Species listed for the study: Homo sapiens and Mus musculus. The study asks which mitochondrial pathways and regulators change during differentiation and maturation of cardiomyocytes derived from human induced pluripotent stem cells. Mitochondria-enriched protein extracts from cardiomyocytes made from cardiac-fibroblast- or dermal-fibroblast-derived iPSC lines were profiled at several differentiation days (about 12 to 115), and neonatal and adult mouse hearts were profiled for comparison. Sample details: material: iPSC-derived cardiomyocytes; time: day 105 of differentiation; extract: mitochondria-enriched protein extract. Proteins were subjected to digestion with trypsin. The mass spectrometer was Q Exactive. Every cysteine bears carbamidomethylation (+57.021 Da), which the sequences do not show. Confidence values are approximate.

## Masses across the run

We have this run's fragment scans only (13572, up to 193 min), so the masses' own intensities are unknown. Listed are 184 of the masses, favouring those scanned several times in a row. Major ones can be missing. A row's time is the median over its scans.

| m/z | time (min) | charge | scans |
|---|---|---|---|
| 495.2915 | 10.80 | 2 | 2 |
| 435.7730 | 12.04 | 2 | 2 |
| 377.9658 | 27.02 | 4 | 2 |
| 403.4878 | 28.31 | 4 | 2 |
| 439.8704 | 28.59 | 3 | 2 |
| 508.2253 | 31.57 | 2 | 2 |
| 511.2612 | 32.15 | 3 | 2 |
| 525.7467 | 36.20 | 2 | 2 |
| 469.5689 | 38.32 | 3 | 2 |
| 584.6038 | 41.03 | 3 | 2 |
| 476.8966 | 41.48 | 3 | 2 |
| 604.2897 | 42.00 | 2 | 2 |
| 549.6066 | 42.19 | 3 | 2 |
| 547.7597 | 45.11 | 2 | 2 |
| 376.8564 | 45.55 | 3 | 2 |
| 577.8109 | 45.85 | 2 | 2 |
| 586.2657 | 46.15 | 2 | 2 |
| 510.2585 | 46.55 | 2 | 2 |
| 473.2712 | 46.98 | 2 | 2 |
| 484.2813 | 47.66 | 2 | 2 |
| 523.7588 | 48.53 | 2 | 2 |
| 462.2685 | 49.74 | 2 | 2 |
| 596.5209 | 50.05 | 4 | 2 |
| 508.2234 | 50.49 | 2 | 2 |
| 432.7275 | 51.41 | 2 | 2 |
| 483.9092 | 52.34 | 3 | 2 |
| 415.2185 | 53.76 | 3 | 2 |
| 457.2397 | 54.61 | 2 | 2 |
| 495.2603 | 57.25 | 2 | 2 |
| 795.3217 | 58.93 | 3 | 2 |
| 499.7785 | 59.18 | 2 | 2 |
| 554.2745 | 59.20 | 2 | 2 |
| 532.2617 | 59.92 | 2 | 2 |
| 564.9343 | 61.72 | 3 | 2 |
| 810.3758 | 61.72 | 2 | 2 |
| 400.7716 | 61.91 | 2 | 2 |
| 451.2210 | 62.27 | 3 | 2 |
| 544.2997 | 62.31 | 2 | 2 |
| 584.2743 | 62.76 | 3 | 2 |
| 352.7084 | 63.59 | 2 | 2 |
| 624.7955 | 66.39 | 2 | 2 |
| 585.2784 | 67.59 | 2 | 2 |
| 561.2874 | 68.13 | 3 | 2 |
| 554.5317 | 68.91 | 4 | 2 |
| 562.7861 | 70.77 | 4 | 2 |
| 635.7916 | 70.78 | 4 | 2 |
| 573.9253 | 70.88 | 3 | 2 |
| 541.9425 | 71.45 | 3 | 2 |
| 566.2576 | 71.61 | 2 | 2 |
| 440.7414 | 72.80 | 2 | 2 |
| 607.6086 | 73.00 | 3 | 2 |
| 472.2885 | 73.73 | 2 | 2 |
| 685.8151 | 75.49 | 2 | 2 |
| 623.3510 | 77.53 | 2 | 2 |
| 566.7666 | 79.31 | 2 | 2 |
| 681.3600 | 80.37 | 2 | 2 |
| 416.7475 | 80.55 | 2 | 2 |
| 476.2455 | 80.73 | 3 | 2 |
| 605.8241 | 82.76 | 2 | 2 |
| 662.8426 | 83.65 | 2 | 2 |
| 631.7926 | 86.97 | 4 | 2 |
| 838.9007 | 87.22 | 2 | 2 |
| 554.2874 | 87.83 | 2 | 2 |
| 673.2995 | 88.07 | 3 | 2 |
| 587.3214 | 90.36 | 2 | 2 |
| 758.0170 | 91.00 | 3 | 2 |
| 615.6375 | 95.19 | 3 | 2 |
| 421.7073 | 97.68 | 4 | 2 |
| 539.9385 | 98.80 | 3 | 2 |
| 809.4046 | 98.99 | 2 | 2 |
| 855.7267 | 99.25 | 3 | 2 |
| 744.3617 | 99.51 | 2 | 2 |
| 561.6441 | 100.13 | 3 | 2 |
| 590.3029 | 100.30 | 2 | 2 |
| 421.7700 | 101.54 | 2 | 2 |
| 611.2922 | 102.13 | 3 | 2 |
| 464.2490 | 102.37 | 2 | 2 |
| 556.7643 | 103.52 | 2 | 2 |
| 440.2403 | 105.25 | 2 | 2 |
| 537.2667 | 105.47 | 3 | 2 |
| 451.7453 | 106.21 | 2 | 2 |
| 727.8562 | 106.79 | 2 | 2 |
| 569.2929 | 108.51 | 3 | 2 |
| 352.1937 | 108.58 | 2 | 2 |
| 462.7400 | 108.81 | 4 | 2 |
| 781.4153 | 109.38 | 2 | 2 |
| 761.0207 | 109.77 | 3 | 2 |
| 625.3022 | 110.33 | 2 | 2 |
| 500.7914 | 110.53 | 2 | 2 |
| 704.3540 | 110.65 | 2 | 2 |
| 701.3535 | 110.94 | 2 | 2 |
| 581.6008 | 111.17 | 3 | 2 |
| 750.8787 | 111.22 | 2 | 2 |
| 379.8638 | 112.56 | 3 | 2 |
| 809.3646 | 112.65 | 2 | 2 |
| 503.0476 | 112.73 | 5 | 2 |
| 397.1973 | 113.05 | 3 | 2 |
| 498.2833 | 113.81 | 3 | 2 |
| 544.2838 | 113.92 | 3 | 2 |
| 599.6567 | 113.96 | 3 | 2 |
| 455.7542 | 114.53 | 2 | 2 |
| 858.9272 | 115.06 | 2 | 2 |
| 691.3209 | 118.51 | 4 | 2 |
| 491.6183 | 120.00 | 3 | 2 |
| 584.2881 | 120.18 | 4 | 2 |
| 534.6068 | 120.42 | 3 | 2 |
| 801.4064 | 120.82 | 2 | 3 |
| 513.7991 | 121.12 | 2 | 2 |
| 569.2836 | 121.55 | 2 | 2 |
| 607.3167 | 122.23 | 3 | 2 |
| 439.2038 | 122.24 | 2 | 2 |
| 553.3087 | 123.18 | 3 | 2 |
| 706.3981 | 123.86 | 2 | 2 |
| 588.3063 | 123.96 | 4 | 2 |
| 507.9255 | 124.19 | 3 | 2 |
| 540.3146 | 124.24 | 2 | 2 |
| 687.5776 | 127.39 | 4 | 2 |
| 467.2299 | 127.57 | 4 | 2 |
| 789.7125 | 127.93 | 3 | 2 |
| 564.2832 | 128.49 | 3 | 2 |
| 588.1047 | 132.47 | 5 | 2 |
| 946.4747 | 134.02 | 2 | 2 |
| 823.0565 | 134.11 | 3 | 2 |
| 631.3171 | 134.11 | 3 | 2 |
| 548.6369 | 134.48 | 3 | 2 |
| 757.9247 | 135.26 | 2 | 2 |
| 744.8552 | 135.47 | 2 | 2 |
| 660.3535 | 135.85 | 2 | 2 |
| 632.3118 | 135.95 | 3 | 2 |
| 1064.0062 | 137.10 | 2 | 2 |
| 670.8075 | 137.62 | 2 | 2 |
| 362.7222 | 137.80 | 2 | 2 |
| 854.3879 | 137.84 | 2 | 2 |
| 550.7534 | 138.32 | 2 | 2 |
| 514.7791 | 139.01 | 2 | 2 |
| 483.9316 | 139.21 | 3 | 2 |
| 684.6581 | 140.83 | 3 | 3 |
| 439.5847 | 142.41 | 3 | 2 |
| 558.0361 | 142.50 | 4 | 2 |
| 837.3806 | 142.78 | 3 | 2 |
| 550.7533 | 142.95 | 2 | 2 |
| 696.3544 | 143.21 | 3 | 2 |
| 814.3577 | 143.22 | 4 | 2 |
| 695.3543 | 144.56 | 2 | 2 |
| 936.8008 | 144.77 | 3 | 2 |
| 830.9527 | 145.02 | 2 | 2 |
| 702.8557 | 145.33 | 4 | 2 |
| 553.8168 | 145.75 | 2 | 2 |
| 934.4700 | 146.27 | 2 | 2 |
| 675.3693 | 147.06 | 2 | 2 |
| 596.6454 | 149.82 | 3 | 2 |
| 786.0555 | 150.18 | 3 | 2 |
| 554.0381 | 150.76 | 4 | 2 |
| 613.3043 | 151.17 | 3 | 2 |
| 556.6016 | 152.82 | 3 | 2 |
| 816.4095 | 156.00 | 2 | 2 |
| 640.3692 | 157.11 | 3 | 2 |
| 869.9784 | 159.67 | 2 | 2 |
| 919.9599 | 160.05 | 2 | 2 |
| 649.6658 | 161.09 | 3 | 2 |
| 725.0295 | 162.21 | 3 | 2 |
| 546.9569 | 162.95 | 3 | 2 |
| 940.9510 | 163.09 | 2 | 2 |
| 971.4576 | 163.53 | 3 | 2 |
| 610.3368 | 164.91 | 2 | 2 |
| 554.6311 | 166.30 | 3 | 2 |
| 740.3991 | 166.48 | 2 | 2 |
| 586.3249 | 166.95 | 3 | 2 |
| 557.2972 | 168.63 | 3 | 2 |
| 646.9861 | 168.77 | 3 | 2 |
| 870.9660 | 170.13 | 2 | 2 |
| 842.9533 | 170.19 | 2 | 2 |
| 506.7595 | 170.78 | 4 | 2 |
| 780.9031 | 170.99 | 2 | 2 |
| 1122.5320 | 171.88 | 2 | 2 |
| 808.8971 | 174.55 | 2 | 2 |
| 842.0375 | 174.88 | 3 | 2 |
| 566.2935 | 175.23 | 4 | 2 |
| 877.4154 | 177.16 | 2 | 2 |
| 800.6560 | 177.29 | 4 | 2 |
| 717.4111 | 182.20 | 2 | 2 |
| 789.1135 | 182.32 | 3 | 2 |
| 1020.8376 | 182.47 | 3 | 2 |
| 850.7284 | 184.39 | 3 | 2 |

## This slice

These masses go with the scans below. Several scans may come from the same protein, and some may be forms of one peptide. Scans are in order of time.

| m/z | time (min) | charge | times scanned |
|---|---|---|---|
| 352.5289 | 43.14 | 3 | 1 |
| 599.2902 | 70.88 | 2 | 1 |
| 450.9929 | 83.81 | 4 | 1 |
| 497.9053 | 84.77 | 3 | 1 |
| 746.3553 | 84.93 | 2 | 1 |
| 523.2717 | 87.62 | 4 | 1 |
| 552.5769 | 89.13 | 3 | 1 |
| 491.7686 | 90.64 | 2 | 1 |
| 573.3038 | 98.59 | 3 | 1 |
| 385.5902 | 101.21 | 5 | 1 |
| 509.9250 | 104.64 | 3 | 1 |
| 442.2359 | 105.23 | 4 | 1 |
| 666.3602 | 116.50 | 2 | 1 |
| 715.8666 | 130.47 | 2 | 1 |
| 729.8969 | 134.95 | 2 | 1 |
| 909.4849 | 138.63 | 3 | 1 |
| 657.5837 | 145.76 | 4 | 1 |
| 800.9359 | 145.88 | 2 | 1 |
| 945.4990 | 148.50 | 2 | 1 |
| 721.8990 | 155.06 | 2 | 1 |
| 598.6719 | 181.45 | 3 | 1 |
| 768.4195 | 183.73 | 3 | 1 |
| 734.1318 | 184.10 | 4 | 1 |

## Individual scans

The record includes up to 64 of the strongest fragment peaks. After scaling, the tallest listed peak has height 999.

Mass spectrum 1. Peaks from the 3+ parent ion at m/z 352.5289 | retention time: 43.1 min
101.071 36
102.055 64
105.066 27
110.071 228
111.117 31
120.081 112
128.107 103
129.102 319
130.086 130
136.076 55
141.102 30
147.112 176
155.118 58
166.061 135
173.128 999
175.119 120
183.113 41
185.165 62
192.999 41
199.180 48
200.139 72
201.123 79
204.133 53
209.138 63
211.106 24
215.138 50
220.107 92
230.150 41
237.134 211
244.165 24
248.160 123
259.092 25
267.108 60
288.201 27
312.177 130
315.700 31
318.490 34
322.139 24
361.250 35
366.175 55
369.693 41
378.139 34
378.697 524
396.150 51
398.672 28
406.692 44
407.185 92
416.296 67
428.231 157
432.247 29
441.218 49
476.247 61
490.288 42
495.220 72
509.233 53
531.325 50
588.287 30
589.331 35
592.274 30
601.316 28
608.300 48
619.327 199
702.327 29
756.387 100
Peptide call: SIVHEEITK
How sure: 0.99
Protein: Titin (TTN, Q8WZ42)
Matched peaks: 102.055 (imm. E) | 110.071 (imm. H) | 129.102 (y1-H2O) | 130.086 (y1-NH3) | 147.112 (y1) | 173.128 (a2) | 183.113 (b2-H2O) | 201.123 (b2) | 215.138 (IT internal) | 230.150 (y2-H2O) | 237.134 (y4-NH3++) | 248.160 (y2) | 259.092 (EE internal) | 267.108 (HE internal) | 366.175 (VHE internal) | 369.693 (y6-H2O++) | 378.139 (HEE-H2O internal) | 378.697 (y6++) | 396.150 (HEE internal) | 428.231 (y7++) | 490.288 (y4) | 495.220 (VHEE internal) | 509.233 (HEEI internal) | 601.316 (y5-H2O) | 619.327 (y5) | 756.387 (y6)

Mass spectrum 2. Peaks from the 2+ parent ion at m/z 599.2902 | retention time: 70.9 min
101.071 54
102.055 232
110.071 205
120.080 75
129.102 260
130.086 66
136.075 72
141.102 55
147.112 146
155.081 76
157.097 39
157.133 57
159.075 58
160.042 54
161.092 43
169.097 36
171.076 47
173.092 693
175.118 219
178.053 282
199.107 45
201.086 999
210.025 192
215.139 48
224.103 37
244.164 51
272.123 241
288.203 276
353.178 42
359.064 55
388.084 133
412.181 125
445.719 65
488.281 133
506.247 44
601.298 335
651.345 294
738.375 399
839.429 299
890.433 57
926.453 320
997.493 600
Peptide call: AEASTSYAELR
How sure: 0.99
Protein: Titin (TTN, Q8WZ42)
Matched peaks: 102.055 (imm. E) | 136.075 (imm. Y) | 159.075 (AS internal) | 173.092 (a2) | 175.118 (y1) | 201.086 (b2) | 272.123 (b3) | 288.203 (y2) | 488.281 (y4) | 651.345 (y5) | 738.375 (y6) | 839.429 (y7) | 926.453 (y8) | 997.493 (y9)

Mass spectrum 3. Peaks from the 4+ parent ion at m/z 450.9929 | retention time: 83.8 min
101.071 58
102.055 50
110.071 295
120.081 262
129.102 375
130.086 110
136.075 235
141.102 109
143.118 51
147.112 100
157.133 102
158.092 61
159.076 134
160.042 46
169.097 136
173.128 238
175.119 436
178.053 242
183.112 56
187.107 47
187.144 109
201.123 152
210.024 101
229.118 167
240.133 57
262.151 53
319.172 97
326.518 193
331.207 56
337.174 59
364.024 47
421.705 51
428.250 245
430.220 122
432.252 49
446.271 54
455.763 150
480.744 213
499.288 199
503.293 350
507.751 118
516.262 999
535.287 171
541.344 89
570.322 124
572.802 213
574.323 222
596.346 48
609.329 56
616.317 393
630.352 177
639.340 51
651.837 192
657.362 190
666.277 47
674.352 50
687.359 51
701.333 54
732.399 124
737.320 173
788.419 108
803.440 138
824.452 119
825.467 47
Peptide call: KGEIAASIATHMRPYR
How sure: 0.99
Protein: Protein SCO1 homolog, mitochondrial (SCO1, O75880)
Matched peaks: 102.055 (imm. E) | 110.071 (imm. H) | 136.075 (imm. Y) | 158.092 (y1-NH3) | 159.076 (AS internal) | 169.097 (b2-NH3) | 173.128 (SI-CO internal) | 175.119 (y1) | 183.112 (SI-H2O internal) | 201.123 (SI internal) | 421.705 (y6-NH3++) | 428.250 (b4) | 430.220 (y6++) | 480.744 (y7++) | 499.288 (b5) | 507.751 (y8-NH3++) | 516.262 (y8++) | 570.322 (b6) | 572.802 (y9++) | 616.317 (y10++) | 639.340 (b7-H2O) | 651.837 (y11++) | 657.362 (b7) | 687.359 (y12++) | 732.399 (b14++) | 824.452 (b9-NH3)

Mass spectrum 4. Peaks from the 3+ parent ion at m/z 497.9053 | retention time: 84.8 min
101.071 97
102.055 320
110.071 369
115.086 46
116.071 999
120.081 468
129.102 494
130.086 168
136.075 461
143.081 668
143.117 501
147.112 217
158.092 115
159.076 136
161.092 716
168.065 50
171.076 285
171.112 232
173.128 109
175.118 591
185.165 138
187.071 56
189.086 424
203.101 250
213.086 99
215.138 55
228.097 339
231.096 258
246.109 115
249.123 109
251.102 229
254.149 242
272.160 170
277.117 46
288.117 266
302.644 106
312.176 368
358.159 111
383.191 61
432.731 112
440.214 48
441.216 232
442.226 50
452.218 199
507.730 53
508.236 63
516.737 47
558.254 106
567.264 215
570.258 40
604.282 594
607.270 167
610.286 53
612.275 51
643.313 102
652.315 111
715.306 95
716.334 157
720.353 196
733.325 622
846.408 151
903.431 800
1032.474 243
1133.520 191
Peptide call: STGLTEGLEYEHR
How sure: 0.99
Protein: Titin (TTN, Q8WZ42)
Matched peaks: 102.055 (imm. E) | 110.071 (imm. H) | 136.075 (imm. Y) | 143.117 (GL-CO internal) | 158.092 (y1-NH3) | 159.076 (TG internal) | 161.092 (a2) | 171.076 (b2-H2O) | 171.112 (GL internal) | 175.118 (y1) | 187.071 (EG internal) | 189.086 (b2) | 203.101 (TE-CO internal) | 213.086 (TE-H2O internal) | 215.138 (LT internal) | 228.097 (b3-H2O) | 231.096 (TE internal) | 246.109 (b3) | 254.149 (TGL-H2O internal) | 272.160 (TGL internal) | 288.117 (TEG internal) | 302.644 (y4++) | 312.176 (y2) | 358.159 (y5-H2O++) | 441.216 (y3) | 442.226 (b5-H2O) | 452.218 (y7++) | 507.730 (y8-H2O++) | 508.236 (y8-H2O++ isotope) | 516.737 (y8++) | 558.254 (y9-H2O++) | 567.264 (y9++) | 604.282 (y4) | 643.313 (y11-H2O++) | 652.315 (y11++) | 733.325 (y5) | 846.408 (y6) | 903.431 (y7) | 1032.474 (y8) | 1133.520 (y9)

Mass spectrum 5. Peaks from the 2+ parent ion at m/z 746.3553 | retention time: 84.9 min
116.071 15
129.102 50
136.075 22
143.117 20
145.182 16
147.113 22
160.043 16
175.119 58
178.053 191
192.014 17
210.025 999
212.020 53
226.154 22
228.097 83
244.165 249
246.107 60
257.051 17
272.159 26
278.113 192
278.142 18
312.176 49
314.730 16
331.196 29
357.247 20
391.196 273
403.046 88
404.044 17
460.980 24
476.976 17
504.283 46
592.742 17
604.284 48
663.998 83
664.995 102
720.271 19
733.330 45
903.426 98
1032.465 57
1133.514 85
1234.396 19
The same neutral mass as scan 4, in a different charge state and at about the same time. Shared peaks include scan 4's b3, y1, y2, y4, y5, y7, y8 and y9.
Peptide call: STGLTEGLEYEHR
How sure: 0.99
Protein: Titin (TTN, Q8WZ42)
Matched peaks: 136.075 (imm. Y) | 175.119 (y1) | 228.097 (b3-H2O) | 246.107 (b3) | 312.176 (y2) | 604.284 (y4) | 733.330 (y5) | 903.426 (y7) | 1032.465 (y8) | 1133.514 (y9)

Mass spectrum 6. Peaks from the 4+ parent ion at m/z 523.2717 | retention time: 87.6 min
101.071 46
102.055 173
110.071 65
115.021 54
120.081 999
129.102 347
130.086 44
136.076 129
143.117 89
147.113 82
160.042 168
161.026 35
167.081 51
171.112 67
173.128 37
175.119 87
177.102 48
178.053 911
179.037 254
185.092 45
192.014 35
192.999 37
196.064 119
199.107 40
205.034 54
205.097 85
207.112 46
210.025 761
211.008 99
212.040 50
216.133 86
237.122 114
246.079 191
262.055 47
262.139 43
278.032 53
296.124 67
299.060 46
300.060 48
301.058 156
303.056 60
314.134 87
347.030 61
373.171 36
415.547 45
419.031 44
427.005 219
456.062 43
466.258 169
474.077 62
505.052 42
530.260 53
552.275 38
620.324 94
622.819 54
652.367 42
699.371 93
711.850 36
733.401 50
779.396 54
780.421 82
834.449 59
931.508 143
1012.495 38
Peptide call: FGLSKPSEPSEPTITKEDK
How sure: 0.99
Protein: Titin (TTN, Q8WZ42)
Matched peaks: 102.055 (imm. E) | 120.081 (imm. F) | 129.102 (y1-H2O) | 130.086 (y1-NH3) | 147.113 (y1) | 177.102 (a2) | 205.097 (b2) | 262.139 (y2) | 296.124 (PSE-H2O internal) | 314.134 (PSE internal) | 373.171 (y3-H2O) | 415.547 (y11+++) | 466.258 (y8++) | 620.324 (y5) | 622.819 (y11++) | 733.401 (y6) | 834.449 (y7) | 931.508 (y8)

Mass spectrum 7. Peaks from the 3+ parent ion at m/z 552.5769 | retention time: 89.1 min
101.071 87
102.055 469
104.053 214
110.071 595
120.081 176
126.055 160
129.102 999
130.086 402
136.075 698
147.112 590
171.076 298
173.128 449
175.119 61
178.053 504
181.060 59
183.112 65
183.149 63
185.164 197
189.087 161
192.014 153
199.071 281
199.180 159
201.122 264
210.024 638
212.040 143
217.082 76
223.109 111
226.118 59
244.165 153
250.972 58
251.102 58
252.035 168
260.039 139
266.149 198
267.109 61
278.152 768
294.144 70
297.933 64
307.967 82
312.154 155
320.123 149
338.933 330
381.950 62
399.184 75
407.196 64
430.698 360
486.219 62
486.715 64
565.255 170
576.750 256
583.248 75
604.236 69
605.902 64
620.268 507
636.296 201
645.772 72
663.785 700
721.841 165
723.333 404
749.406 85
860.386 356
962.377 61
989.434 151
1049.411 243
Peptide call: ESLSSYEHSASAEMK
How sure: 0.99
Protein: Titin (TTN, Q8WZ42)
Matched peaks: 102.055 (a1) | 104.053 (imm. M) | 110.071 (imm. H) | 129.102 (y1-H2O) | 130.086 (y1-NH3) | 136.075 (imm. Y) | 147.112 (y1) | 173.128 (SL-CO internal) | 183.112 (SL-H2O internal) | 189.087 (a2) | 199.071 (b2-H2O) | 201.122 (SL internal) | 217.082 (b2) | 223.109 (SY-CO internal) | 251.102 (SY internal) | 267.109 (EH internal) | 278.152 (y2) | 312.154 (b3-H2O) | 399.184 (b4-H2O) | 407.196 (y3) | 430.698 (y8++) | 486.219 (b5-H2O) | 486.715 (y9-NH3++) | 565.255 (y5) | 576.750 (y10++) | 620.268 (y11++) | 636.296 (y6) | 663.785 (y12++) | 723.333 (y7) | 860.386 (y8) | 989.434 (y9)

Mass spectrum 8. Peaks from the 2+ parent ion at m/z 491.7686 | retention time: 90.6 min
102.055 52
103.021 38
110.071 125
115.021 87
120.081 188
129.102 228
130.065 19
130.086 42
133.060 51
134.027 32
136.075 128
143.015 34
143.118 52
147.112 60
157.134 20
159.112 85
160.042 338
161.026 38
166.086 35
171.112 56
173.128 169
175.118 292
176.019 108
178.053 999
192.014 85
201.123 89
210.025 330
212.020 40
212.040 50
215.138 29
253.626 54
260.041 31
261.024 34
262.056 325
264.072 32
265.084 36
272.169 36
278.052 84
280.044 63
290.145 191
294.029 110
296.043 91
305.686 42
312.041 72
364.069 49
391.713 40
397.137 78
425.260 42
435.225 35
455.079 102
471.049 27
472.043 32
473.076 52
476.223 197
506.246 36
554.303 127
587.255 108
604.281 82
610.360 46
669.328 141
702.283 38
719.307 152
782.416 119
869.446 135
Peptide call: LSLDELHR
How sure: 0.99
Protein: Sodium/potassium-transporting ATPase subunit alpha-1 (ATP1A1, P05023)
Matched peaks: 102.055 (imm. E) | 110.071 (imm. H) | 173.128 (a2) | 175.118 (y1) | 201.123 (b2) | 391.713 (y6++) | 425.260 (y3) | 435.225 (y7++) | 554.303 (y4) | 669.328 (y5) | 782.416 (y6) | 869.446 (y7)

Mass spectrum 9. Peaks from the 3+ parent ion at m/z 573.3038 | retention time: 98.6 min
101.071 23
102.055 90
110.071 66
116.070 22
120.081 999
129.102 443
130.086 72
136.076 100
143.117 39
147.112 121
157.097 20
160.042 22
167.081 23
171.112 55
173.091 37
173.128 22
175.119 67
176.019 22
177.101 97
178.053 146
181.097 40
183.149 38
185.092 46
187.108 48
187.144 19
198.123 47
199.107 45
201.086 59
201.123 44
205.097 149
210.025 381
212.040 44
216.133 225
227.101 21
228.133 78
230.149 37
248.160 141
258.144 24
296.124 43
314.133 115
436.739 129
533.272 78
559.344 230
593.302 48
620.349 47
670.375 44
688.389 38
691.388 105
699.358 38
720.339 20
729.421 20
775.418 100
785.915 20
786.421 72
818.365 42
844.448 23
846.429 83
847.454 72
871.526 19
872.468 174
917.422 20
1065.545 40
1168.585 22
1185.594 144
Compared with scan 6, the neutral mass is about 372.17 Da lighter. Recurring here: that scan's b2 and y1. Moved by the same mass, divided by the ion's charge: scan 6's y5 to 248.160 (y2 here), y8 to 559.344 (y5 here), y11++ to 436.739 (y8++ here).
Peptide call: FGLSKPSEPSEPTITK
How sure: 0.99
Protein: Titin (TTN, Q8WZ42)
Matched peaks: 102.055 (imm. E) | 116.070 (y2-NH3++) | 120.081 (imm. F) | 129.102 (y1-H2O) | 130.086 (y1-NH3) | 143.117 (GL-CO internal) | 147.112 (y1) | 157.097 (PS-CO internal) | 167.081 (PS-H2O internal) | 171.112 (GL internal) | 173.128 (LS-CO internal) | 177.101 (a2) | 181.097 (PT-H2O internal) | 185.092 (PS internal) | 198.123 (SK-H2O internal) | 199.107 (PT internal) | 201.123 (LS internal) | 205.097 (b2) | 216.133 (SK internal) | 227.101 (EP internal) | 230.149 (y2-H2O) | 248.160 (y2) | 258.144 (GLS internal) | 296.124 (PSE-H2O internal) | 314.133 (PSE internal) | 436.739 (y8++) | 559.344 (y5) | 593.302 (y11++) | 670.375 (y6-H2O) | 688.389 (y6) | 775.418 (y7) | 785.915 (y15++) | 846.429 (b8) | 872.468 (y8) | 1185.594 (y11)

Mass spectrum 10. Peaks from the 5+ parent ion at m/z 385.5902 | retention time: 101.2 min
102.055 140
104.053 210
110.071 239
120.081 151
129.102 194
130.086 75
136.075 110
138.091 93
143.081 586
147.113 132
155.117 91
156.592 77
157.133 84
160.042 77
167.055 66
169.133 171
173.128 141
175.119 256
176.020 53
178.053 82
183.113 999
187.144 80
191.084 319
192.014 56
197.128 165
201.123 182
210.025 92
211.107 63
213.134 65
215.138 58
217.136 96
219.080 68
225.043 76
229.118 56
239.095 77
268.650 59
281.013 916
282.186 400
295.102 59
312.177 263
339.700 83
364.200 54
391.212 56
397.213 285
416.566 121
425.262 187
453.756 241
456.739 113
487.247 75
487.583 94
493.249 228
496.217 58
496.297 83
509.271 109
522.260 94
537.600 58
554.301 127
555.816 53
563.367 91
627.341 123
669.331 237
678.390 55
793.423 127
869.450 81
Relative to scan 8, the neutral mass is about 941.39 Da heavier. Shared peaks include scan 8's y1, y3, y4, y5 and y7.
Peptide call: EVSMDDHKLSLDELHR
How sure: 0.99
Protein: Sodium/potassium-transporting ATPase subunit alpha-1 (ATP1A1, P05023)
Matched peaks: 102.055 (a1) | 104.053 (imm. M) | 110.071 (imm. H) | 156.592 (y2++) | 175.119 (y1) | 201.123 (a2) | 211.107 (b2-H2O) | 213.134 (y3++) | 229.118 (b2) | 268.650 (y4-H2O++) | 312.177 (y2) | 416.566 (y10+++) | 425.262 (y3) | 493.249 (y12+++) | 496.217 (DDHK internal) | 554.301 (y4) | 555.816 (y9++) | 669.331 (y5) | 869.450 (y7)

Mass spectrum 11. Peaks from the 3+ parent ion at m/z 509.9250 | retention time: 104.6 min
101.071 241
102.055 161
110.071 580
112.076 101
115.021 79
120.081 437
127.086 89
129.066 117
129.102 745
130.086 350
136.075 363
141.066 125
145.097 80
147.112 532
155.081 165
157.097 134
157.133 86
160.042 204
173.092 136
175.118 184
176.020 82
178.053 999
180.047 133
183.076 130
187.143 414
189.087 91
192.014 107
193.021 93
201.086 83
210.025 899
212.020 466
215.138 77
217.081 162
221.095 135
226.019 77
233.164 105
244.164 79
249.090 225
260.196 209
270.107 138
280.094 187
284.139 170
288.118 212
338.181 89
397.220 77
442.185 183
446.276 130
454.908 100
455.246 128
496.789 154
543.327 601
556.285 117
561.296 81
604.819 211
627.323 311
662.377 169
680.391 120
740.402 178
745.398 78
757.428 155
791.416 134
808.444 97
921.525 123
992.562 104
Peptide call: M(ox)TASEALQHPWLK
How sure: 0.99
Protein: Titin (TTN, Q8WZ42)
Matched peaks: 101.071 (imm. Q) | 102.055 (imm. E) | 110.071 (imm. H) | 129.102 (y1-H2O) | 130.086 (y1-NH3) | 147.112 (y1) | 221.095 (a2) | 249.090 (b2) | 260.196 (y2) | 270.107 (ASE-H2O internal) | 288.118 (ASE internal) | 397.220 (PWL internal) | 446.276 (y3) | 496.789 (y8++) | 543.327 (y4) | 604.819 (y10++) | 680.391 (y5) | 791.416 (y6-NH3) | 808.444 (y6) | 921.525 (y7) | 992.562 (y8)

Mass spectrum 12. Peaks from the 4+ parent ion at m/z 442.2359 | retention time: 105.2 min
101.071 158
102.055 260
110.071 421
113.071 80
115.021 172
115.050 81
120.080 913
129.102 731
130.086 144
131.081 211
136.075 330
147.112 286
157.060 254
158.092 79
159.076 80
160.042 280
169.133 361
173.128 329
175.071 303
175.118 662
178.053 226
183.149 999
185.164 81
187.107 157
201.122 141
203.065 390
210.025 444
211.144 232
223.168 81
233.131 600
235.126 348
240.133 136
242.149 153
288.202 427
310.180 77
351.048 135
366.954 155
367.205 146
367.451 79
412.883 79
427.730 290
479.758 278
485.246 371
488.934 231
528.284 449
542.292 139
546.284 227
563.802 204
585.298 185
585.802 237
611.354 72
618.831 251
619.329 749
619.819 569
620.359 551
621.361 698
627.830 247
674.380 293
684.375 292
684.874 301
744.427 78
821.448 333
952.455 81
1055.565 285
Peptide call: SDVPIQAPHFKEELR
How sure: 0.99
Protein: Titin (TTN, Q8WZ42)
Matched peaks: 101.071 (imm. Q) | 102.055 (imm. E) | 110.071 (imm. H) | 120.080 (imm. F) | 158.092 (y1-NH3) | 175.071 (a2) | 175.118 (y1) | 203.065 (b2) | 288.202 (y2) | 366.954 (y12++++) | 367.205 (y12++++ isotope) | 479.758 (y7++) | 488.934 (y12+++) | 528.284 (y8++) | 546.284 (y4) | 563.802 (y9++) | 618.831 (y10-H2O++) | 627.830 (y10++) | 674.380 (y5) | 684.375 (y11++) | 684.874 (y11++ isotope) | 821.448 (y6) | 1055.565 (y8)

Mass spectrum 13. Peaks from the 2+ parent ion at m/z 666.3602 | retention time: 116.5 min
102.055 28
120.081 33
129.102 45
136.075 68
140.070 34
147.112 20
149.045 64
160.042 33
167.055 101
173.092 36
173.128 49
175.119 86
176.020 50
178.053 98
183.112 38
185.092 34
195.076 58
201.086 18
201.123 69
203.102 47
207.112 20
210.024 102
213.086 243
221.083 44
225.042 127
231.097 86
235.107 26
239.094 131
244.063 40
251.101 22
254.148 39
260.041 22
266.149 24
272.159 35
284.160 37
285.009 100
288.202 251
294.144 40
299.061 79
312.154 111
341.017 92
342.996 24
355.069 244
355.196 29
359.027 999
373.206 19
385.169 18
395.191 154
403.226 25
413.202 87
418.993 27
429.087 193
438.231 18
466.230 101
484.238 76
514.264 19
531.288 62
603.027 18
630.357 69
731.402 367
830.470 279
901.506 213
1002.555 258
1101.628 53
Peptide call: ETVTAVTVQDLR
How sure: 0.99
Protein: Titin (TTN, Q8WZ42)
Matched peaks: 102.055 (a1) | 175.119 (y1) | 203.102 (a2) | 213.086 (b2-H2O) | 231.097 (b2) | 254.148 (VTA-H2O internal) | 272.159 (VTA internal) | 288.202 (y2) | 312.154 (b3-H2O) | 373.206 (TVTA internal) | 403.226 (y3) | 413.202 (b4-H2O) | 484.238 (b5-H2O) | 514.264 (y4-NH3) | 531.288 (y4) | 630.357 (y5) | 731.402 (y6) | 830.470 (y7) | 901.506 (y8) | 1002.555 (y9) | 1101.628 (y10)

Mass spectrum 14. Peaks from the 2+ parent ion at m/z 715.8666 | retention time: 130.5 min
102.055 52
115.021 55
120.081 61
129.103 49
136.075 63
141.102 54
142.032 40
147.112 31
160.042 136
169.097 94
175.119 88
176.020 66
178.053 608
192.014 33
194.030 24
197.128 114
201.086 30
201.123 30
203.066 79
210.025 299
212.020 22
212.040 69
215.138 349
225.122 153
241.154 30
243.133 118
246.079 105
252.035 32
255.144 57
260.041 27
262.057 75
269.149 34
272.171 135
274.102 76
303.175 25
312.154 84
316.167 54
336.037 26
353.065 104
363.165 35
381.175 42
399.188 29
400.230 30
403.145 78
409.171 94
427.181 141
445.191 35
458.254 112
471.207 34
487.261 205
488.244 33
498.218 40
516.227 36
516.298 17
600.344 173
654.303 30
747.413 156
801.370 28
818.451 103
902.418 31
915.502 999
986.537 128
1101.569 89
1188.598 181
Peptide call: ELSDAPAFISQPR
How sure: 0.99
Protein: Titin (TTN, Q8WZ42)
Matched peaks: 102.055 (a1) | 120.081 (imm. F) | 141.102 (AP-CO internal) | 169.097 (AP internal) | 175.119 (y1) | 201.123 (LS internal) | 203.066 (SD internal) | 215.138 (a2) | 225.122 (b2-H2O) | 243.133 (b2) | 255.144 (y2-NH3) | 272.171 (y2) | 274.102 (SDA internal) | 312.154 (b3-H2O) | 316.167 (PAF internal) | 400.230 (y3) | 427.181 (b4-H2O) | 445.191 (b4) | 458.254 (y8++) | 487.261 (y4) | 498.218 (b5-H2O) | 516.227 (b5) | 600.344 (y5) | 747.413 (y6) | 818.451 (y7) | 915.502 (y8) | 986.537 (y9) | 1101.569 (y10) | 1188.598 (y11)

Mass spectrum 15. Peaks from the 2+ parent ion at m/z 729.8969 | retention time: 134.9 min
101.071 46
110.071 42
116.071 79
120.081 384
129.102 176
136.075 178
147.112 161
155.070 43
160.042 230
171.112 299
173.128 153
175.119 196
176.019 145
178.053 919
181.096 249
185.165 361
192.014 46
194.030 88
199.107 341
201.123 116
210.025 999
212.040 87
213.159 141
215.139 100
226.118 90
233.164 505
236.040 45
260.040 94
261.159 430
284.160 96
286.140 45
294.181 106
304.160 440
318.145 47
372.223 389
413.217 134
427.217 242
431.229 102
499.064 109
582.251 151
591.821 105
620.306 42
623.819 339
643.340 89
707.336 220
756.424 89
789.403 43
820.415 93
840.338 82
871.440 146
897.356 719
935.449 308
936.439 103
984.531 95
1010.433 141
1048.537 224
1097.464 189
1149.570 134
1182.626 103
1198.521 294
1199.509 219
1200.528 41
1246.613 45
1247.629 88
Peptide call: VLPTIDLSTM(ox)PQK
How sure: 0.99
Protein: Titin (TTN, Q8WZ42)
Matched peaks: 101.071 (imm. Q) | 129.102 (y1-H2O) | 147.112 (y1) | 185.165 (a2) | 213.159 (b2) | 372.223 (y3) | 591.821 (y11-CH4SO++) | 620.306 (y5) | 623.819 (y11++) | 643.340 (y6-CH4SO) | 707.336 (y6) | 756.424 (y7-CH4SO) | 820.415 (y7) | 935.449 (y8) | 984.531 (y9-CH4SO) | 1048.537 (y9) | 1149.570 (y10) | 1182.626 (y11-CH4SO)

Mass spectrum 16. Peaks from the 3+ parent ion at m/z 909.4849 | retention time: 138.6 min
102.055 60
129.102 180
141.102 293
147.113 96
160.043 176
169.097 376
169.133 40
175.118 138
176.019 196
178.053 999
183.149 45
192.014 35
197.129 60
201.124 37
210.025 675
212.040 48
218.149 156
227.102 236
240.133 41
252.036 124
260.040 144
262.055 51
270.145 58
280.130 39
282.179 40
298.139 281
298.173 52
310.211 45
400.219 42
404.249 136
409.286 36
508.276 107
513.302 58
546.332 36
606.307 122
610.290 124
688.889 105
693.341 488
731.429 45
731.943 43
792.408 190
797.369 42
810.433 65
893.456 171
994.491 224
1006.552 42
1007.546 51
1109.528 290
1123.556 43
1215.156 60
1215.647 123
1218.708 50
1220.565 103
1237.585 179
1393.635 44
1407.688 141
Peptide call: APEPISSKPVIVTGLQDTTVSSDSVAK
How sure: 0.99
Protein: Titin (TTN, Q8WZ42)
Matched peaks: 102.055 (imm. E) | 129.102 (y1-H2O) | 141.102 (a2) | 147.113 (y1) | 169.097 (b2) | 169.133 (PV-CO internal) | 197.129 (PV internal) | 201.124 (y2-NH3) | 218.149 (y2) | 227.102 (PE internal) | 270.145 (a3) | 280.130 (b3-H2O) | 298.139 (b3) | 298.173 (PIS internal) | 310.211 (PVI internal) | 400.219 (SSKP internal) | 404.249 (y4) | 508.276 (b5) | 513.302 (PISSK internal) | 606.307 (y6) | 610.290 (y12-H2O++) | 688.889 (b14++) | 693.341 (y7) | 792.408 (y8) | 810.433 (b8) | 893.456 (y9) | 1006.552 (b10) | 1007.546 (b10 isotope) | 1109.528 (y11) | 1215.156 (y24++) | 1215.647 (y24++ isotope) | 1218.708 (b12) | 1220.565 (y12-NH3) | 1237.585 (y12) | 1407.688 (y14)

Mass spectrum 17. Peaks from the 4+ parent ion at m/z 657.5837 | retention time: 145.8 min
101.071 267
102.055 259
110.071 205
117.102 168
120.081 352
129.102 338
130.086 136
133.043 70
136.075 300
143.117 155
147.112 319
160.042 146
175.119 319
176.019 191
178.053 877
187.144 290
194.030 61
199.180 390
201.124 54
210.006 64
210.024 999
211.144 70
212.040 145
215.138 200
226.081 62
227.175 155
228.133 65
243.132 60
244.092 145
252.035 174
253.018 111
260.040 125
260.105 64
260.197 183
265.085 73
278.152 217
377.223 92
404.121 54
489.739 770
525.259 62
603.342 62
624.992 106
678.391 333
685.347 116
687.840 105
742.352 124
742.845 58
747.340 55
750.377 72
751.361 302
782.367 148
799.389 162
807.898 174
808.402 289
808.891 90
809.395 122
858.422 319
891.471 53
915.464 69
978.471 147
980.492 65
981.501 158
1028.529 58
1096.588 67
Peptide call: LLQNSENITIENTEHYTHLVMK
How sure: 0.99
Protein: Titin (TTN, Q8WZ42)
Matched peaks: 101.071 (imm. Q) | 102.055 (imm. E) | 110.071 (imm. H) | 129.102 (y1-H2O) | 130.086 (y1-NH3) | 136.075 (imm. Y) | 147.112 (y1) | 199.180 (a2) | 227.175 (b2) | 278.152 (y2) | 377.223 (y3) | 685.347 (b6) | 742.352 (y12-H2O++) | 742.845 (y12-NH3++) | 751.361 (y12++) | 782.367 (b7-NH3) | 799.389 (b7) | 807.898 (y13++) | 808.402 (y13++ isotope) | 858.422 (y14++) | 891.471 (y7) | 1028.529 (y8)

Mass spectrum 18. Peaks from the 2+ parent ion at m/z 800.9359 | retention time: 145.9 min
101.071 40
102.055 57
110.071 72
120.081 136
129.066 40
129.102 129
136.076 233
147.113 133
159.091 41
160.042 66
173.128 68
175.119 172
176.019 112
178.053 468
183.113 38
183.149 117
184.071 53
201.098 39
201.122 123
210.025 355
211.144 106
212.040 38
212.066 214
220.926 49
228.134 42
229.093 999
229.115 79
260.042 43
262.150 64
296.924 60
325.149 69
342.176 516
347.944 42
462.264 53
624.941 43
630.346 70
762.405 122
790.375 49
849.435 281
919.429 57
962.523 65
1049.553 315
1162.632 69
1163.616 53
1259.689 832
Peptide call: NNLPISISSNVSISR
How sure: 0.95
Protein: Titin (TTN, Q8WZ42)
Matched peaks: 173.128 (IS-CO internal) | 175.119 (y1) | 183.113 (IS-H2O internal) | 183.149 (LP-CO internal) | 201.098 (a2) | 201.122 (IS internal) | 211.144 (LP internal) | 212.066 (b2-NH3) | 228.134 (NL internal) | 229.093 (b2) | 262.150 (y2) | 325.149 (b3-NH3) | 342.176 (b3) | 462.264 (y4) | 630.346 (y12++) | 762.405 (y7) | 849.435 (y8) | 962.523 (y9) | 1049.553 (y10) | 1162.632 (y11) | 1259.689 (y12)

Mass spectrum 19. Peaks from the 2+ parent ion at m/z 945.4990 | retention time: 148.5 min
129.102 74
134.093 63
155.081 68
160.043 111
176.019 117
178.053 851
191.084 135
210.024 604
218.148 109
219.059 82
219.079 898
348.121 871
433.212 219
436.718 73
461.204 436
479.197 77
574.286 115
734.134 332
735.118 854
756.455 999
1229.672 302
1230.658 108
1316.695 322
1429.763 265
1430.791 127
Peptide call: M(ox)AEILSGTESVPLTQVAK
How sure: 0.90
Protein: Titin (TTN, Q8WZ42)
Matched peaks: 129.102 (y1-H2O) | 155.081 (b2-CH4SO) | 191.084 (a2) | 218.148 (y2) | 219.079 (b2) | 348.121 (b3) | 461.204 (b4) | 574.286 (b5) | 756.455 (y7) | 1229.672 (y12) | 1316.695 (y13) | 1429.763 (y14)

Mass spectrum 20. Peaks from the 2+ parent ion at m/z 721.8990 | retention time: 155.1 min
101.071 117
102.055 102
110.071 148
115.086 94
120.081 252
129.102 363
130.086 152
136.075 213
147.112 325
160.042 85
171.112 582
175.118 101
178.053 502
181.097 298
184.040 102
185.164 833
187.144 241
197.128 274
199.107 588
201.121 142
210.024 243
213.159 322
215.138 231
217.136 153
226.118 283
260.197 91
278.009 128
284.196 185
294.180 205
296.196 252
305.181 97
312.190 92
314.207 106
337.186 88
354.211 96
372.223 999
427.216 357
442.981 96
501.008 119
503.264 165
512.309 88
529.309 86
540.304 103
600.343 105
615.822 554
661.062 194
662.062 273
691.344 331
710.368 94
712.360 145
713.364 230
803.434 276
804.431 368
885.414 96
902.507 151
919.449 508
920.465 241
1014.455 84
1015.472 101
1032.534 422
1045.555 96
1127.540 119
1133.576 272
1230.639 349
Compared with scan 15, the neutral mass is about 16.00 Da lighter. Recurring here: scan 15's b2, y1 and y3. Moved by the same mass: that scan's y6 to 691.344, y7 to 804.431, y8 to 919.449, y9 to 1032.534, y10 to 1133.576.
Peptide call: VLPTIDLSTMPQK
How sure: 0.99
Protein: Titin (TTN, Q8WZ42)
Matched peaks: 101.071 (imm. Q) | 129.102 (y1-H2O) | 130.086 (y1-NH3) | 147.112 (y1) | 185.164 (a2) | 213.159 (b2) | 294.180 (LPT-H2O internal) | 312.190 (LPT internal) | 354.211 (y3-H2O) | 372.223 (y3) | 427.216 (PTID internal) | 503.264 (y4) | 540.304 (PTIDL internal) | 615.822 (y11++) | 691.344 (y6) | 804.431 (y7) | 919.449 (y8) | 1032.534 (y9) | 1133.576 (y10) | 1230.639 (y11)

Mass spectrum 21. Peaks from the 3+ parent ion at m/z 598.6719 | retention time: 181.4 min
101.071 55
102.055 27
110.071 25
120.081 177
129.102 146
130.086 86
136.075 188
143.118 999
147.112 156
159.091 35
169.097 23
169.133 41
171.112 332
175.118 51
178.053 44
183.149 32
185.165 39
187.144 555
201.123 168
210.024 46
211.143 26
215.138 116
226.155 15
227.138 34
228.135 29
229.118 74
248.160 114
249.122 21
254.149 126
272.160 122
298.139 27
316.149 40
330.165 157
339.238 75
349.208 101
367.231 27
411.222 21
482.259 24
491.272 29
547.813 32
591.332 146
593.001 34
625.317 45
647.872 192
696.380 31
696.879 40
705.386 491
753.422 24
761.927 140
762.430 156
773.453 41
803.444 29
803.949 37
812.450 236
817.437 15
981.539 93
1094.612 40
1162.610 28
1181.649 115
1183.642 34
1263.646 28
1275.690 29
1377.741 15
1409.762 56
Peptide call: SLLWLSLAHNRIQDK
How sure: 0.90
Protein: Leucine-rich repeat-containing protein 71 (LRRC71, Q8N4P6)
Matched peaks: 101.071 (imm. Q) | 110.071 (imm. H) | 129.102 (y1-H2O) | 130.086 (y1-NH3) | 147.112 (y1) | 159.091 (imm. W) | 201.123 (b2) | 482.259 (y8-H2O++) | 491.272 (y8++) | 547.813 (y9++) | 591.332 (y10++) | 593.001 (prec-NH3+++) | 647.872 (y11++) | 981.539 (y8) | 1094.612 (y9) | 1181.649 (y10)

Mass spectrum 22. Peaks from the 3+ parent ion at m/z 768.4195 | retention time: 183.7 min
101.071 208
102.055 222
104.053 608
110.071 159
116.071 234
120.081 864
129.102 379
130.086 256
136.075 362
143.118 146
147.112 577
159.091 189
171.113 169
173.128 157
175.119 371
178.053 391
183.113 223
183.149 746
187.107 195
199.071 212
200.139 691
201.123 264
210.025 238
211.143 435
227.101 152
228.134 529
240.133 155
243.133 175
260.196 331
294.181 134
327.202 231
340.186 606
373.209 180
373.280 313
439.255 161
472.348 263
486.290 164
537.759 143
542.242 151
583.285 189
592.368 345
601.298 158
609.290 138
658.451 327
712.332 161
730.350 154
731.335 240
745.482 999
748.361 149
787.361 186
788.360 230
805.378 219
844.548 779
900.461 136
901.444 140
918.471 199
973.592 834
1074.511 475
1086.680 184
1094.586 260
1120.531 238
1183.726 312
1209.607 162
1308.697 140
Peptide call: VSAQNTFGISDPLEVSSVVIIK
How sure: 0.99
Protein: Titin (TTN, Q8WZ42)
Matched peaks: 101.071 (imm. Q) | 102.055 (imm. E) | 120.081 (imm. F) | 129.102 (y1-H2O) | 130.086 (y1-NH3) | 143.118 (GI-CO internal) | 147.112 (y1) | 171.113 (GI internal) | 173.128 (IS-CO internal) | 183.113 (IS-H2O internal) | 183.149 (PL-CO internal) | 187.107 (b2) | 201.123 (IS internal) | 211.143 (PL internal) | 240.133 (b3-H2O) | 243.133 (LE internal) | 260.196 (y2) | 340.186 (PLE internal) | 373.209 (VSSV internal) | 373.280 (y3) | 439.255 (PLEV internal) | 472.348 (y4) | 583.285 (b6-H2O) | 592.368 (y11++) | 601.298 (b6) | 658.451 (y6) | 730.350 (b7-H2O) | 731.335 (b7-NH3) | 745.482 (y7) | 748.361 (b7) | 788.360 (b8-NH3) | 805.378 (b8) | 844.548 (y8) | 900.461 (b9-H2O) | 901.444 (b9-NH3) | 918.471 (b9) | 973.592 (y9) | 1086.680 (y10) | 1120.531 (b11) | 1183.726 (y11)

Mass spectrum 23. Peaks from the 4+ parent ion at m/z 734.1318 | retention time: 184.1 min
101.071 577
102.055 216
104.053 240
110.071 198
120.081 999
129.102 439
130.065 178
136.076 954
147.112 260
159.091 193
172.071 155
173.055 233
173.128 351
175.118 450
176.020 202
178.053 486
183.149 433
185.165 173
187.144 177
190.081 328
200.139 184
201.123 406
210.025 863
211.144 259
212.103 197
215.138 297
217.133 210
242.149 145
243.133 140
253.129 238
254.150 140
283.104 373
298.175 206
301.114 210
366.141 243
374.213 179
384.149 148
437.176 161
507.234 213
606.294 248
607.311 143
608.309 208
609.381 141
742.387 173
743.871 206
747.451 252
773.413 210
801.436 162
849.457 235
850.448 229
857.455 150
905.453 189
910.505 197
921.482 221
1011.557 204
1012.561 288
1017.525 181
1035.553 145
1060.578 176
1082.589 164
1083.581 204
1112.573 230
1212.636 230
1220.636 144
Peptide call: DGQPLSLGPNIEIIHEGLDYYALHIR
How sure: 0.90
Protein: Titin (TTN, Q8WZ42)
Matched peaks: 101.071 (imm. Q) | 102.055 (imm. E) | 110.071 (imm. H) | 136.076 (imm. Y) | 173.055 (b2) | 175.118 (y1) | 283.104 (b3-H2O) | 298.175 (PLS internal) | 301.114 (b3) | 609.381 (y5) | 743.871 (y12++) | 857.455 (b16++) | 921.482 (y15++) | 1083.581 (y18++) | 1220.636 (y10)

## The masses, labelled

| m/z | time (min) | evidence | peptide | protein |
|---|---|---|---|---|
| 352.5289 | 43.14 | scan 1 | SIVHEEITK | TTN |
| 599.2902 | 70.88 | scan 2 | AEASTSYAELR | TTN |
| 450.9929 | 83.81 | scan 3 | KGEIAASIATHMRPYR | SCO1 |
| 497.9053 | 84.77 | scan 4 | STGLTEGLEYEHR | TTN |
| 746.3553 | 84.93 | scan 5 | STGLTEGLEYEHR | TTN |
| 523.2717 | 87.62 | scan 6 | FGLSKPSEPSEPTITKEDK | TTN |
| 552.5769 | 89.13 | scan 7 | ESLSSYEHSASAEMK | TTN |
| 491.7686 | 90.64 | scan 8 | LSLDELHR | ATP1A1 |
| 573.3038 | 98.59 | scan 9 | FGLSKPSEPSEPTITK | TTN |
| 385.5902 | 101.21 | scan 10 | EVSMDDHKLSLDELHR | ATP1A1 |
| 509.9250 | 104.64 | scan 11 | M(ox)TASEALQHPWLK | TTN |
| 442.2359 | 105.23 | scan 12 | SDVPIQAPHFKEELR | TTN |
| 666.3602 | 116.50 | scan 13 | ETVTAVTVQDLR | TTN |
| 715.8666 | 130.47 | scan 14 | ELSDAPAFISQPR | TTN |
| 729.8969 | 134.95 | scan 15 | VLPTIDLSTM(ox)PQK | TTN |
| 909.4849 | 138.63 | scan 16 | APEPISSKPVIVTGLQDTTVSSDSVAK | TTN |
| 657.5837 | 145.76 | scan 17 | LLQNSENITIENTEHYTHLVMK | TTN |
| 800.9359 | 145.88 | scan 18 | NNLPISISSNVSISR | TTN |
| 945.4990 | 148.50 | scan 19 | M(ox)AEILSGTESVPLTQVAK | TTN |
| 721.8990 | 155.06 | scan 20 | VLPTIDLSTMPQK | TTN |
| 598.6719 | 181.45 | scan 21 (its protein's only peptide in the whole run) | SLLWLSLAHNRIQDK | LRRC71 (rests on one peptide) |
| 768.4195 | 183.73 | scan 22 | VSAQNTFGISDPLEVSSVVIIK | TTN |
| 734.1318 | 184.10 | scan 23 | DGQPLSLGPNIEIIHEGLDYYALHIR | TTN |

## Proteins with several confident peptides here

- Scans 1, 2, 4, 5, 6, 7, 9, 11, 12, 13, 14, 15, 16, 17, 18, 19, 20, 22 and 23: 17 peptides of Titin (TTN, Q8WZ42). These scans cover residues 30649-30673, 30920-30932, 31595-31616, 31725-31746, 31848-31862, 32127-32145, 32421-32433, 32758-32783, 32842-32859, 33096-33106, 33450-33464, 33771-33797, 33946-33954, 34056-34068 and 34097-34111 of its 34350 residues.
- Scans 8 and 10: 2 peptides of Sodium/potassium-transporting ATPase subunit alpha-1 (ATP1A1, P05023). These scans cover residues 38-53 of its 1023 residues.